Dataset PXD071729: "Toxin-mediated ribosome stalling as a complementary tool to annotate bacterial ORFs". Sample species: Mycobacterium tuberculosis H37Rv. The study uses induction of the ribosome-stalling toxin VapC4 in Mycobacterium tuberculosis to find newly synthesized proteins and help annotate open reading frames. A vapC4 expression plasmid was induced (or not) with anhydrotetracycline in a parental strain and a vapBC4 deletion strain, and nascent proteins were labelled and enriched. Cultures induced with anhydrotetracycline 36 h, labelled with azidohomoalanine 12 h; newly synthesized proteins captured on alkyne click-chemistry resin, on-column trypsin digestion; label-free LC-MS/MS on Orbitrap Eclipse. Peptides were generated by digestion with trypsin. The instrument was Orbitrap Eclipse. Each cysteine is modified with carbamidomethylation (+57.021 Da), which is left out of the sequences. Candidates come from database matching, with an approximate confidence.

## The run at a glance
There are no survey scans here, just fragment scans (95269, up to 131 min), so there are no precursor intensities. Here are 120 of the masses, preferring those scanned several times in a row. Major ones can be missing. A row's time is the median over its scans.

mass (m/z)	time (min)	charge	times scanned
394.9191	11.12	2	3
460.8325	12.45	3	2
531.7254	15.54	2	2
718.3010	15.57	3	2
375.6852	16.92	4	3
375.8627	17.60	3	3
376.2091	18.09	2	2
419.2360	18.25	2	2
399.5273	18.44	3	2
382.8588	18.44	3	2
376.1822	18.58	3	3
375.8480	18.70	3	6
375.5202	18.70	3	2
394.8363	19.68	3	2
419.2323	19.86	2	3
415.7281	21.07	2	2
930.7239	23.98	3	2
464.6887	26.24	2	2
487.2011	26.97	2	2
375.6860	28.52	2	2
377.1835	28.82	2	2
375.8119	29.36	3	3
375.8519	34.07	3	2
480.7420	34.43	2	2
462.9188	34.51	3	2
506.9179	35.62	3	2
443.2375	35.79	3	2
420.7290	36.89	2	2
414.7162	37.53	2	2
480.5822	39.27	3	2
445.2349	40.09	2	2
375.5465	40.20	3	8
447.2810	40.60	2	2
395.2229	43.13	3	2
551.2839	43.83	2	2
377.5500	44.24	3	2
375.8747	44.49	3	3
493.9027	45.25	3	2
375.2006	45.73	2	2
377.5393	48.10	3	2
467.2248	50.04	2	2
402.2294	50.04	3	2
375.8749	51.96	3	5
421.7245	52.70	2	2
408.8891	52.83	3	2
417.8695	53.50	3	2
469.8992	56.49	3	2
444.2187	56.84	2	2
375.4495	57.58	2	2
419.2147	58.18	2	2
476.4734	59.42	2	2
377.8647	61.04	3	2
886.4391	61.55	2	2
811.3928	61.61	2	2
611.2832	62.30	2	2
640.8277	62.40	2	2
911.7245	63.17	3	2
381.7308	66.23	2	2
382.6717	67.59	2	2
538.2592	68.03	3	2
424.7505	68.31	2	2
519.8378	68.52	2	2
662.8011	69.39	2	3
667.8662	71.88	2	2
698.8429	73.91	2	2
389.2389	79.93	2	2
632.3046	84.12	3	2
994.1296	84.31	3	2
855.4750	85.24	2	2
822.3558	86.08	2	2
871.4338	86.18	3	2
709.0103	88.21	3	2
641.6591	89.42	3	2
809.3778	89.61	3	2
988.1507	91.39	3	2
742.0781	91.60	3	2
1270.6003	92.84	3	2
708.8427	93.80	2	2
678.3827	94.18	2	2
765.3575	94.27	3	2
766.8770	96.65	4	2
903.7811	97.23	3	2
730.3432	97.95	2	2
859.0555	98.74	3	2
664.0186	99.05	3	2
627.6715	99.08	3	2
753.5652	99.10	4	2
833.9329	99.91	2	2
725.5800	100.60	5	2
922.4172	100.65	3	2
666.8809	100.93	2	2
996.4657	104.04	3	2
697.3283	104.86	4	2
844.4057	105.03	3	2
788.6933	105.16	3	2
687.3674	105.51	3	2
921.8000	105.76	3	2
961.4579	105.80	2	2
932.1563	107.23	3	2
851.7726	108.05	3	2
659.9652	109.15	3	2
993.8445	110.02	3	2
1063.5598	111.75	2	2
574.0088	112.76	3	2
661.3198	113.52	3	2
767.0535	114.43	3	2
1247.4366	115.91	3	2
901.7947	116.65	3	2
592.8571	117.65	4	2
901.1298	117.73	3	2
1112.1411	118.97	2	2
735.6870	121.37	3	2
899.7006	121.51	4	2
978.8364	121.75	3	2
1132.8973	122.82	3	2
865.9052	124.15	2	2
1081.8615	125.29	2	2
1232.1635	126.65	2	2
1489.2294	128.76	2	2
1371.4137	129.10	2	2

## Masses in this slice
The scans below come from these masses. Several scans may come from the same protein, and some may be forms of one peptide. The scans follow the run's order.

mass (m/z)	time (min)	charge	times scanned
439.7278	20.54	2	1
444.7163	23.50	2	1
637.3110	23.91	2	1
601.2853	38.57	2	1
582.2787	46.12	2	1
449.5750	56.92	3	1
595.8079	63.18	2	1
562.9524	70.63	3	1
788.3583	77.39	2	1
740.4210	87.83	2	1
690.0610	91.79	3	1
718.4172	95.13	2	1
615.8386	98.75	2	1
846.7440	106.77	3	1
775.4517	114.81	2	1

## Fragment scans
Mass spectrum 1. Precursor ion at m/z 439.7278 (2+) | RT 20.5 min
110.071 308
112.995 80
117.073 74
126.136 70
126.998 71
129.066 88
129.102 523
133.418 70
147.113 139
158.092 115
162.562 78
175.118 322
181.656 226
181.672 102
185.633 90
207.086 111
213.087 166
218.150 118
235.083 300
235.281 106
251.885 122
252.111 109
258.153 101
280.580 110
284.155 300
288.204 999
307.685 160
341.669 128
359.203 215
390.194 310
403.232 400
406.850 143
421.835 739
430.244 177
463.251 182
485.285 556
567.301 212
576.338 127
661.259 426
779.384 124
Call: VPDHAPSR
Match probability: 0.95
From: Uncharacterized protein Rv1486c (Rv1486c, P9WLX3) (or a close relative)
Marked peaks:
| m/z | ion |
|---|---|
| 110.07 | H immonium |
| 158.09 | y1-NH3 |
| 175.12 | y1 |
| 284.16 | y5++ |
| 341.67 | y6++ |
| 359.20 | y3 |
| 390.19 | y7++ |
| 430.24 | y4 |
| 567.30 | y5 |
| 779.38 | y7 |

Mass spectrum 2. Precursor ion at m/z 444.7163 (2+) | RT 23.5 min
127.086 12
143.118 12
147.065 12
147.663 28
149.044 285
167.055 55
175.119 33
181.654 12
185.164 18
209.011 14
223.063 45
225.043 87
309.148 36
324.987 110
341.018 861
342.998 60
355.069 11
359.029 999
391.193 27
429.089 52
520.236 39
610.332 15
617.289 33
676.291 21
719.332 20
Call: VDPTGPM(+15.99)R
Match probability: 0.60
From: Uncharacterized protein Rv0906 (Rv0906, P9WKP3), if the peptide is right
Marked peaks:
| m/z | ion |
|---|---|
| 175.12 | y1 |
| 610.33 | y6-CH4SO |

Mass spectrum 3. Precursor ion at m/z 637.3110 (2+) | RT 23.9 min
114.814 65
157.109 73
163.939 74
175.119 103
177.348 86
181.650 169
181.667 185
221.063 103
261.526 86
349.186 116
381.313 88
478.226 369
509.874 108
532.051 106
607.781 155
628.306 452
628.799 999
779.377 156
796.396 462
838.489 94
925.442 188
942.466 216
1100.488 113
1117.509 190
Call: RPQGELDESSR
Match probability: 0.90
From: Conserved protein (Rv3038c, I6YAZ1)
Marked peaks:
| m/z | ion |
|---|---|
| 157.11 | y1-H2O |
| 175.12 | y1 |
| 349.19 | y3 |
| 478.23 | y4 |
| 628.31 | precursor-H2O++ |
| 628.80 | precursor-NH3++ |
| 779.38 | b7-NH3 |
| 796.40 | b7 |
| 925.44 | b8 |
| 1100.49 | y10-NH3 |
| 1117.51 | y10 |

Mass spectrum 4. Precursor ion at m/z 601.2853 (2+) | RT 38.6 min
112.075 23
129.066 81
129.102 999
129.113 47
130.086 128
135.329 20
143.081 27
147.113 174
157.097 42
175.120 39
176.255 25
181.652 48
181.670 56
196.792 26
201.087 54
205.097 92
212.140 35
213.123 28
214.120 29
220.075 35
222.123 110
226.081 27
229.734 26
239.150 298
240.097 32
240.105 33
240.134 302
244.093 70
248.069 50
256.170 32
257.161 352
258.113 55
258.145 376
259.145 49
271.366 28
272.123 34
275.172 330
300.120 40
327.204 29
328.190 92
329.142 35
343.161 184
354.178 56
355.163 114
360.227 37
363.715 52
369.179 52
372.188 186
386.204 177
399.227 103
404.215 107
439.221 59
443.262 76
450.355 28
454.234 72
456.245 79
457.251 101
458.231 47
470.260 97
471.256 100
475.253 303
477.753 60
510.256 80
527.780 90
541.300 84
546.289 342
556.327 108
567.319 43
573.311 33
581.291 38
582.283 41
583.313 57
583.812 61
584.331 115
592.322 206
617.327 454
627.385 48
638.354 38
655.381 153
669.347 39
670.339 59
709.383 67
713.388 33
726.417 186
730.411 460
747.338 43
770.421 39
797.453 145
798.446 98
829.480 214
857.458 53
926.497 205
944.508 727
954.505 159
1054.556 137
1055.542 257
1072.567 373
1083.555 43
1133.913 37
Call: CSPSDVVGPQR
Match probability: 0.90
From: Uncharacterized protein Rv0906 (Rv0906, P9WKP3)
Marked peaks:
| m/z | ion |
|---|---|
| 129.11 | R immonium |
| 175.12 | y1 |
| 220.08 | a2 |
| 248.07 | b2 |
| 457.25 | y4 |
| 477.75 | y9++ |
| 556.33 | y5 |
| 638.35 | y6-NH3 |
| 655.38 | y6 |
| 770.42 | y7 |
| 857.46 | y8 |
| 954.51 | y9 |
Looks chimeric with: KQDVLAAAEQK (2+, m/z 600.83): y1 147.11, b2 257.16, y2 275.17, b3 372.19, y3 404.22, b4 471.26, y4 475.25, y5 546.29, y6 617.33, b7 726.42, y7 730.41, b8 797.45, y8 829.48, b9 926.50, y9 944.51, b10 1054.56, y10 1072.57

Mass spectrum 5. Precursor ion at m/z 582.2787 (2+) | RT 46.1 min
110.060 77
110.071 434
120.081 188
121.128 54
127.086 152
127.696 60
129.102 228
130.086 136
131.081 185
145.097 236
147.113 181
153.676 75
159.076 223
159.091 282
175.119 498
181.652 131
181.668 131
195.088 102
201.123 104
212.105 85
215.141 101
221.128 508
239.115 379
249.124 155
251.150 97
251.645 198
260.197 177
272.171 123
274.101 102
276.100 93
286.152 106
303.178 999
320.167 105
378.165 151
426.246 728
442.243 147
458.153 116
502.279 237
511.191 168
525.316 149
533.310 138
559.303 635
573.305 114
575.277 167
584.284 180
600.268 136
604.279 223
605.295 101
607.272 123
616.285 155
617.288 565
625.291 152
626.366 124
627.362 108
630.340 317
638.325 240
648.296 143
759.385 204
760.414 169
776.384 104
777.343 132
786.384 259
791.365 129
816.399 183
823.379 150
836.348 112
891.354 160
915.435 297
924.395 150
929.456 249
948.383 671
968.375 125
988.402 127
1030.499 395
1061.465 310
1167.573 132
Call: TFECTVPPGR
Match probability: 0.99
From: Conserved protein (Rv3038c, I6YAZ1)
Marked peaks:
| m/z | ion |
|---|---|
| 120.08 | F immonium |
| 175.12 | y1 |
| 221.13 | a2 |
| 249.12 | b2 |
| 378.17 | b3 |
| 426.25 | y4 |
| 525.32 | y5 |
| 626.37 | y6 |
| 786.38 | y7 |
| 915.44 | y8 |
Looks chimeric with: TGDEIHTSM(+15.99)EAGPMVR (3+, m/z 582.93): b2 159.08, b3 274.10, y4 502.28, y5 559.30, y6 630.34, y7 759.39, b9 988.40

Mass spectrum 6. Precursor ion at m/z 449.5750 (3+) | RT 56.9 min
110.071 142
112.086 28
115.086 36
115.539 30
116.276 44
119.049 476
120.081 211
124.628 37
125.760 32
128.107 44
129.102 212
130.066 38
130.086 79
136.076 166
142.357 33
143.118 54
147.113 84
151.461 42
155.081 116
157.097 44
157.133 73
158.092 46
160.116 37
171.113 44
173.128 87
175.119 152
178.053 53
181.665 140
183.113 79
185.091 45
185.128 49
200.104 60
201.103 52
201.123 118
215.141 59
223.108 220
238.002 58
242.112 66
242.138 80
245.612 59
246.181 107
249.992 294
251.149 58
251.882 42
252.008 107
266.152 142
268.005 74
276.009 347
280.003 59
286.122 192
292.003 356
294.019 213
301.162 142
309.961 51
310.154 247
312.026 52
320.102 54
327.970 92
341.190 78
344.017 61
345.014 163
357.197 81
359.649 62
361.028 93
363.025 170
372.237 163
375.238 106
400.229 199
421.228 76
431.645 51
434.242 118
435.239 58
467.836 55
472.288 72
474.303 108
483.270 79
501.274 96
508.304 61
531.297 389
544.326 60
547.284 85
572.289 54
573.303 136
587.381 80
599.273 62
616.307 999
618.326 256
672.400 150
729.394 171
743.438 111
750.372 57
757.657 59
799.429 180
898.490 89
Call: RGSVTDLSPGMVK
Match probability: 0.99
From: Conserved protein (Rv3038c, I6YAZ1)
Marked peaks:
| m/z | ion |
|---|---|
| 112.09 | R-NH3 immonium |
| 129.10 | y1-H2O |
| 130.09 | y1-NH3 |
| 147.11 | y1 |
| 242.11 | SPG internal |
| 242.14 | b5-H2O++ |
| 246.18 | y2 |
| 266.15 | y5++ |
| 286.12 | PGM internal |
| 301.16 | b3 |
| 372.24 | a4 |
| 400.23 | b4 |
| 434.24 | y4 |
| 483.27 | b5-H2O |
| 501.27 | b5 |
| 531.30 | y5 |
| 599.27 | b6-NH3 |
| 616.31 | b6 |
| 618.33 | y6 |
| 729.39 | b7 |

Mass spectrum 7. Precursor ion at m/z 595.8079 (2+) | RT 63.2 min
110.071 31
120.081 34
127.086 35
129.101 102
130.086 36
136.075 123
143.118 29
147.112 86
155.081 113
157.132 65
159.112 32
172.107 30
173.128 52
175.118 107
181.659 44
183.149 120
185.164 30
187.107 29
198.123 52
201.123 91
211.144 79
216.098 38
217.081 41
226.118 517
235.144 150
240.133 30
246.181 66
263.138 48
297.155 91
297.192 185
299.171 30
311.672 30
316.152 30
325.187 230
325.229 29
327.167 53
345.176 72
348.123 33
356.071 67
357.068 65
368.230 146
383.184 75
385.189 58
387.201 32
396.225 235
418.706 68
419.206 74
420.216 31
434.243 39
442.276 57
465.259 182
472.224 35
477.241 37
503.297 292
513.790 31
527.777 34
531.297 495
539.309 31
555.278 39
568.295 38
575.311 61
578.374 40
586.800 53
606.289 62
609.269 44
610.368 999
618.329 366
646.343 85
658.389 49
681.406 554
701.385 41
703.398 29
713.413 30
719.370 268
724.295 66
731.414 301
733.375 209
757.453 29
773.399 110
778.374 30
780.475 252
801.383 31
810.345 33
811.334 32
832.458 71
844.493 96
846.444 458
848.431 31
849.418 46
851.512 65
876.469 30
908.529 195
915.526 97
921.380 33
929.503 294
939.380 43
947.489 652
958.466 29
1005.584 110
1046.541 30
Against scan 6, the neutral mass is about 156.10 Da lighter. Recurring here: scan 6's y1, y2, y4, y5 and y6. Shifted by that mass: scan 6's b5 to 345.18 (b4 here).
Call: GSVTDLSPGMVK
Match probability: 0.99
From: Conserved protein (Rv3038c, I6YAZ1)
Marked peaks:
| m/z | ion |
|---|---|
| 129.10 | y1-H2O |
| 130.09 | y1-NH3 |
| 147.11 | y1 |
| 226.12 | b3-H2O |
| 246.18 | y2 |
| 316.15 | VTD internal |
| 327.17 | b4-H2O |
| 345.18 | b4 |
| 385.19 | PGMV internal |
| 434.24 | y4 |
| 531.30 | y5 |
| 555.28 | b6-H2O |
| 586.80 | precursor-H2O++ |
| 618.33 | y6 |
| 731.41 | y7 |
| 846.44 | y8 |
| 947.49 | y9 |
Looks chimeric with: LAPGAVAPAPLGR (2+, m/z 595.36): y1 175.12, y4 442.28, y6 610.37, y7 681.41, y8 780.48, y9 851.51, y10 908.53, y11 1005.58

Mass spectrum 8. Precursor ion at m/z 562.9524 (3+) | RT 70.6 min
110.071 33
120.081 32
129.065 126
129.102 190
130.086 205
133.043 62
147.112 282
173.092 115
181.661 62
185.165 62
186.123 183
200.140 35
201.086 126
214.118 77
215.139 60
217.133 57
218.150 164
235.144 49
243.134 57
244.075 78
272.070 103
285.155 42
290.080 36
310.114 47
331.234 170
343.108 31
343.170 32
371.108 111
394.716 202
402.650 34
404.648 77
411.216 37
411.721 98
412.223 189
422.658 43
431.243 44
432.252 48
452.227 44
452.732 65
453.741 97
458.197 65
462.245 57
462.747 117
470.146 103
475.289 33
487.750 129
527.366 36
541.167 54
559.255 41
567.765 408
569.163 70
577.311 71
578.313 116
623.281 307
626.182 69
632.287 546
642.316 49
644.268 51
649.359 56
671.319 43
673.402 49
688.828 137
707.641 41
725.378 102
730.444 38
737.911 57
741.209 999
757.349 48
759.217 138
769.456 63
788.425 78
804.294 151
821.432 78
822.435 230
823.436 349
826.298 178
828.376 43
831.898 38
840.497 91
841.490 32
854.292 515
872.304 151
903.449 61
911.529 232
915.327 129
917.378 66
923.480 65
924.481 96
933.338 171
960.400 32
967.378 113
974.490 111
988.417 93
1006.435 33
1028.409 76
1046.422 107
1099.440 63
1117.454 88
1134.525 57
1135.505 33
Call: no peptide assigned

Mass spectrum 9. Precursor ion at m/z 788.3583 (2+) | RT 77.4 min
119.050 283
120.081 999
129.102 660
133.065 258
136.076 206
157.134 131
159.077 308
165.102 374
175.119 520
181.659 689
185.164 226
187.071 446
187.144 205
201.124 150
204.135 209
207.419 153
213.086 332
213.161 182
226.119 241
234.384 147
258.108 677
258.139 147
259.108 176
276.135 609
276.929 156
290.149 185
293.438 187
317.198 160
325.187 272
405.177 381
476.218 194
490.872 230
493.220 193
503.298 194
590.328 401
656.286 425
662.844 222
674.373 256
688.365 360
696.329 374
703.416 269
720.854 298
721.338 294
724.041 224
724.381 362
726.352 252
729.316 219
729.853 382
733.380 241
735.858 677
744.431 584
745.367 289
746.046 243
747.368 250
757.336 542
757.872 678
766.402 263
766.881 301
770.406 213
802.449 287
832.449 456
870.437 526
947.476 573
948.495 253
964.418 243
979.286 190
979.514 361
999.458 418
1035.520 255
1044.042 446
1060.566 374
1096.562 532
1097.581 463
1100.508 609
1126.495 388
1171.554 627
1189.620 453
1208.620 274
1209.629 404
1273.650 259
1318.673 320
Call: DAAFATELTYGTCR
Match probability: 0.99
From: Putative methyltransferase Rv1407 (Rv1407, P9WGX3)
Marked peaks:
| m/z | ion |
|---|---|
| 120.08 | F immonium |
| 136.08 | Y immonium |
| 159.08 | a2 |
| 175.12 | y1 |
| 187.07 | b2 |
| 258.11 | b3 |
| 290.15 | AAF internal |
| 405.18 | b4 |
| 476.22 | b5 |
| 493.22 | y4 |
| 656.29 | y5 |
| 757.34 | y6 |
| 999.46 | y8 |
| 1100.51 | y9 |
| 1171.55 | y10 |

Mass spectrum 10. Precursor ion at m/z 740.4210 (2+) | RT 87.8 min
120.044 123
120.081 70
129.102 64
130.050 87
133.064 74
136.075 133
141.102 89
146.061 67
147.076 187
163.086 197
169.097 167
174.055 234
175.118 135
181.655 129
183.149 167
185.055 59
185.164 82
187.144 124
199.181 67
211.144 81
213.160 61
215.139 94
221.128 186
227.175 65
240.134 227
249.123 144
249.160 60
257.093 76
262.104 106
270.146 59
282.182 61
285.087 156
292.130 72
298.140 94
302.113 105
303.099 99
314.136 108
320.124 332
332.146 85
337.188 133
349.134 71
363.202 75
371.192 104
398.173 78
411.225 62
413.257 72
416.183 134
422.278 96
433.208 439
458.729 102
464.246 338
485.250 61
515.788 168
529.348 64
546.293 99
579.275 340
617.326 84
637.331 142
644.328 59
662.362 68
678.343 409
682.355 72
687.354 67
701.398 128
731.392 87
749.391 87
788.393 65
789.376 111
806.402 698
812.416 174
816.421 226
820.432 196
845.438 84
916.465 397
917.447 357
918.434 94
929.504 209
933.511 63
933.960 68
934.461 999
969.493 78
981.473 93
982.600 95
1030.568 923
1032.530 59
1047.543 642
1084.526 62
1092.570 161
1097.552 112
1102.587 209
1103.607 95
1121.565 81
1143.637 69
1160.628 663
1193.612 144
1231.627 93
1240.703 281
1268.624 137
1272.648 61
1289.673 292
Call: PAAPIPLASPNIYR
Match probability: 0.99
From: Uncharacterized protein Rv0906 (Rv0906, P9WKP3)
Marked peaks:
| m/z | ion |
|---|---|
| 136.08 | Y immonium |
| 141.10 | a2 |
| 169.10 | b2 |
| 175.12 | y1 |
| 240.13 | b3 |
| 337.19 | b4 |
| 515.79 | y9++ |
| 662.36 | y5 |
| 731.39 | y6-H2O |
| 749.39 | y6 |
| 820.43 | y7 |
| 933.51 | y8 |
| 1030.57 | y9 |
| 1143.64 | y10 |
| 1240.70 | y11 |

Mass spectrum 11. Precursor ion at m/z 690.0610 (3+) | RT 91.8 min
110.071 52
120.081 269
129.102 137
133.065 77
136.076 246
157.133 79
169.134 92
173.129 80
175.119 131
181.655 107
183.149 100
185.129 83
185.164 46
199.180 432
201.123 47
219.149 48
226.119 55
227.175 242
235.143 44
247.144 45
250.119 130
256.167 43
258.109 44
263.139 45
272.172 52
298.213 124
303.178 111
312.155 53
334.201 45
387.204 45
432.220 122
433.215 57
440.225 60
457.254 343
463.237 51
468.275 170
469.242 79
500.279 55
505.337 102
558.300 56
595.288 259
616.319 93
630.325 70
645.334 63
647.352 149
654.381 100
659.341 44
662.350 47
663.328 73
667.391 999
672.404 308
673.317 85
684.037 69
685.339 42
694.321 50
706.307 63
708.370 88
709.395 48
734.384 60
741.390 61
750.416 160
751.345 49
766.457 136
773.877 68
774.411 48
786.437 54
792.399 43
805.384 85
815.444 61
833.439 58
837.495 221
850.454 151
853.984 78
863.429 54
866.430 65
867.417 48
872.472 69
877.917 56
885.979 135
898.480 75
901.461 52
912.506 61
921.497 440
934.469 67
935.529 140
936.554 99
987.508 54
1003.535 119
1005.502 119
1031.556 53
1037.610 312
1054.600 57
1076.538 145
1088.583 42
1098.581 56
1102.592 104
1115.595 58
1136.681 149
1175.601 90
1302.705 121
Call: LLAAAEPEHVTVAVPLPGQR
Match probability: 0.90
From: Uncharacterized protein Rv0906 (Rv0906, P9WKP3)
Marked peaks:
| m/z | ion |
|---|---|
| 110.07 | H immonium |
| 157.13 | LA-CO internal |
| 173.13 | VT-CO internal |
| 175.12 | y1 |
| 185.13 | LA internal |
| 199.18 | a2 |
| 201.12 | VT internal |
| 227.18 | b2 |
| 256.17 | LAA internal |
| 298.21 | b3 |
| 303.18 | y2 |
| 334.20 | y6++ |
| 440.23 | y4-NH3 |
| 457.25 | y4 |
| 667.39 | y6 |
| 750.42 | y14++ |
| 766.46 | y7 |
| 837.50 | y8 |
| 850.45 | y16++ |
| 885.98 | y17++ |
| 921.50 | y18++ |
| 936.55 | y9 |
| 1031.56 | b10 |
| 1037.61 | y10 |
| 1136.68 | y11 |
| 1302.71 | b13 |

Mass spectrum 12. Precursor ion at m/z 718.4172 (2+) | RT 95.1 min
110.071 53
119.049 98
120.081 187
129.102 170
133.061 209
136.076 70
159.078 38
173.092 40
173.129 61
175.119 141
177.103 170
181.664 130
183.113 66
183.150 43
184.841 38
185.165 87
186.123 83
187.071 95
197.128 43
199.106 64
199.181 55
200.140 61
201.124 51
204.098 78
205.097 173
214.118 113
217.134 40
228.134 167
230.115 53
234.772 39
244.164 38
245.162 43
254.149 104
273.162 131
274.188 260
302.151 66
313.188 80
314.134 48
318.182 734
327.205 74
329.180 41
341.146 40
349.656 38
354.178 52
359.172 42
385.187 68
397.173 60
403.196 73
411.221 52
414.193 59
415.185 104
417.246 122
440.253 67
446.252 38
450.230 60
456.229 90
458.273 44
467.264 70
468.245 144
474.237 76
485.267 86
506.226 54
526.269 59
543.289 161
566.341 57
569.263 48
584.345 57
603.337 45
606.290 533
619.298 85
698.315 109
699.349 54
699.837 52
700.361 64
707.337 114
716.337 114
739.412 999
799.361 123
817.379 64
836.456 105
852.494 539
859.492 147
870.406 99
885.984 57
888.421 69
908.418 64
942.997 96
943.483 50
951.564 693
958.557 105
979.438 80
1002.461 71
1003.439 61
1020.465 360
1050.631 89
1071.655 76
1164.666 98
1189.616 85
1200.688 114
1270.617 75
Call: GTINVVLPVPGDVR
Match probability: 0.99
From: Uncharacterized protein Rv1486c (Rv1486c, P9WLX3) (or a close relative)
Marked peaks:
| m/z | ion |
|---|---|
| 159.08 | b2 |
| 175.12 | y1 |
| 244.16 | a3 |
| 254.15 | b3-H2O |
| 274.19 | y2 |
| 313.19 | NVV internal |
| 327.21 | INV internal |
| 329.18 | TIN internal |
| 467.26 | b5-H2O |
| 468.25 | b5-NH3 |
| 485.27 | b5 |
| 543.29 | y5 |
| 584.35 | b6 |
| 739.41 | y7 |
| 852.49 | y8 |
| 951.56 | y9 |
| 1050.63 | y10 |
| 1164.67 | y11 |

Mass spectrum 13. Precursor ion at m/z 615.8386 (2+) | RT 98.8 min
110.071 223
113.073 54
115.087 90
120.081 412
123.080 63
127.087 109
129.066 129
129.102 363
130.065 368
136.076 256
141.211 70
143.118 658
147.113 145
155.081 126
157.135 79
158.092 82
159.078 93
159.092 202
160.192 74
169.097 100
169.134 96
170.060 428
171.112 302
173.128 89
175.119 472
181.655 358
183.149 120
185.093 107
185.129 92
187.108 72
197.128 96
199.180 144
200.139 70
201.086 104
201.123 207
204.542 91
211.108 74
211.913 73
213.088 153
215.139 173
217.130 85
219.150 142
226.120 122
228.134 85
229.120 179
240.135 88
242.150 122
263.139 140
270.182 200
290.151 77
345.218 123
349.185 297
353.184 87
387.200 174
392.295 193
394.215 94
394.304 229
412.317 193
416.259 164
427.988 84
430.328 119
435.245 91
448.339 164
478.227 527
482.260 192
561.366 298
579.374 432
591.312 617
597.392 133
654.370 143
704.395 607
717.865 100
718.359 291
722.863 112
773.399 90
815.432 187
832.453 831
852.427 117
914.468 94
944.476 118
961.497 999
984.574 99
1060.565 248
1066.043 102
Call: GLVEQLLESSR
Match probability: 0.99
From: Uncharacterized protein Rv1486c (Rv1486c, P9WLX3) (or a close relative)
Marked peaks:
| m/z | ion |
|---|---|
| 143.12 | a2 |
| 158.09 | y1-NH3 |
| 171.11 | b2 |
| 175.12 | y1 |
| 270.18 | b3 |
| 349.19 | y3 |
| 478.23 | y4 |
| 591.31 | y5 |
| 704.40 | y6 |
| 815.43 | y7-NH3 |
| 832.45 | y7 |
| 944.48 | y8-NH3 |
| 961.50 | y8 |
| 1060.57 | y9 |

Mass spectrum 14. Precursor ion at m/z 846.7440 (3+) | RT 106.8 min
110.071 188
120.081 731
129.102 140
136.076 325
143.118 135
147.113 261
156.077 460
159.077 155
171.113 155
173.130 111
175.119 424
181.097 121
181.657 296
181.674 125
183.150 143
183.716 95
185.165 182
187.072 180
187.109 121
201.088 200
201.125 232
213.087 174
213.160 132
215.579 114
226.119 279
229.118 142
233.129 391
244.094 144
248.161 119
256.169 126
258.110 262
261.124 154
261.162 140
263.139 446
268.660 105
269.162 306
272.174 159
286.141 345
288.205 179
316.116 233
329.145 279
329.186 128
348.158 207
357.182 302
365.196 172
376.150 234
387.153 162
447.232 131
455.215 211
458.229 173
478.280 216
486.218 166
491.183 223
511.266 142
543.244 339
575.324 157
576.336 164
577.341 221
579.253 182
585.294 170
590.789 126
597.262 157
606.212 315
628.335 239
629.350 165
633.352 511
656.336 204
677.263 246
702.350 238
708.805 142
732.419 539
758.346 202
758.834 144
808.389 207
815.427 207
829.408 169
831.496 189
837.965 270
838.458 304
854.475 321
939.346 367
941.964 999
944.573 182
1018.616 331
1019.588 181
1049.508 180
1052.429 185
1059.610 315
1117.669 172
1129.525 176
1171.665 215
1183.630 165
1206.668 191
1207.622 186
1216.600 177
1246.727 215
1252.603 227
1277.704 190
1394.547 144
Call: VADAEGIPYDDDAFDLVVGHAVLH
Match probability: 0.99
From: Conserved protein (Rv3038c, I6YAZ1)
Marked peaks:
| m/z | ion |
|---|---|
| 110.07 | H immonium |
| 120.08 | F immonium |
| 136.08 | Y immonium |
| 143.12 | a2 |
| 156.08 | y1 |
| 171.11 | b2 |
| 256.17 | VVG internal |
| 258.11 | ADA internal |
| 269.16 | y2 |
| 286.14 | b3 |
| 316.12 | DAE internal |
| 329.19 | a4 |
| 357.18 | b4 |
| 365.20 | VGHA internal |
| 376.15 | PYD internal |
| 387.15 | ADAE internal |
| 458.23 | a5 |
| 486.22 | b5 |
| 491.18 | PYDD internal |
| 543.24 | b6 |
| 576.34 | y5 |
| 606.21 | PYDDD internal |
| 628.34 | a7 |
| 633.35 | y6 |
| 656.34 | b7 |
| 732.42 | y7 |
| 831.50 | y8 |
| 941.96 | y17++ |
| 944.57 | y9 |
| 1059.61 | y10 |
| 1206.67 | y11 |
| 1277.70 | y12 |

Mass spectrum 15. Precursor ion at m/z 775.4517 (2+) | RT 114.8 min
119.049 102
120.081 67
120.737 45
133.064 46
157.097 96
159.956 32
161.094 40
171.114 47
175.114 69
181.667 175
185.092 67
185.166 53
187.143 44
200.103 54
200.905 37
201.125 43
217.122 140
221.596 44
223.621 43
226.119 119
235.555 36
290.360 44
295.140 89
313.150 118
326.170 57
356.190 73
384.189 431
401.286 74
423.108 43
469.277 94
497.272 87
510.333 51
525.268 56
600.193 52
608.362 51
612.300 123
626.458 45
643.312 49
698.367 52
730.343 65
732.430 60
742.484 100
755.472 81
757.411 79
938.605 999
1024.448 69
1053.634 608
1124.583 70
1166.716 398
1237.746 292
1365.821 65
Call: SPQAIDPVLLDLLR
Match probability: 0.99
From: Putative methyltransferase Rv1407 (Rv1407, P9WGX3)
Marked peaks:
| m/z | ion |
|---|---|
| 157.10 | a2 |
| 185.09 | b2 |
| 200.10 | QA internal |
| 226.12 | PQ internal |
| 295.14 | b3-H2O |
| 313.15 | b3 |
| 326.17 | IDP internal |
| 384.19 | b4 |
| 401.29 | y3 |
| 469.28 | a5 |
| 497.27 | b5 |
| 525.27 | PQAID internal |
| 612.30 | b6 |
| 742.48 | y6 |
| 938.61 | y8 |
| 1053.63 | y9 |
| 1166.72 | y10 |
| 1237.75 | y11 |
| 1365.82 | y12 |

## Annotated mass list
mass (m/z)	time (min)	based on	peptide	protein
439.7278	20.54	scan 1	VPDHAPSR	Rv1486c (or a close relative)
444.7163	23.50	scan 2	VDPTGPM(+15.99)R (uncertain)	Rv0906, if the peptide is right
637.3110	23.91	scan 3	RPQGELDESSR	Conserved protein (I6YAZ1)
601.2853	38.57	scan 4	CSPSDVVGPQR	Rv0906
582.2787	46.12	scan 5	TFECTVPPGR	Conserved protein (I6YAZ1)
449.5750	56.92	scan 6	RGSVTDLSPGMVK	Conserved protein (I6YAZ1)
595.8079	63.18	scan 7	GSVTDLSPGMVK	Conserved protein (I6YAZ1)
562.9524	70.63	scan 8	no label	-
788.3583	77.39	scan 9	DAAFATELTYGTCR	Rv1407
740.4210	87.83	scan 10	PAAPIPLASPNIYR	Rv0906
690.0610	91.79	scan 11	LLAAAEPEHVTVAVPLPGQR	Rv0906
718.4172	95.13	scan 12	GTINVVLPVPGDVR	Rv1486c (or a close relative)
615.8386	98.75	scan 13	GLVEQLLESSR	Rv1486c (or a close relative)
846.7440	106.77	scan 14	VADAEGIPYDDDAFDLVVGHAVLH	Conserved protein (I6YAZ1)
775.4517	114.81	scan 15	SPQAIDPVLLDLLR	Rv1407

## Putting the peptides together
- Scans 1, 12 and 13: 3 peptides of Uncharacterized protein Rv1486c (Rv1486c, P9WLX3). These scans cover residues 79-92, 201-211 and 215-222 of its 288 residues. Each could also come from a close relative.
- Scans 3, 5, 6, 7 and 14: 5 peptides of Conserved protein (Rv3038c, I6YAZ1). These scans cover residues 103-115, 132-155, 216-226 and 274-283 of its 327 residues.
- Scans 4, 10 and 11: 3 peptides of Uncharacterized protein Rv0906 (Rv0906, P9WKP3). These scans cover residues 86-99, 134-144 and 338-357 of its 372 residues. Scan 2 may belong here too.
- Scans 9 and 15: 2 peptides of Putative methyltransferase Rv1407 (Rv1407, P9WGX3). These scans cover residues 51-64 and 80-93 of its 457 residues.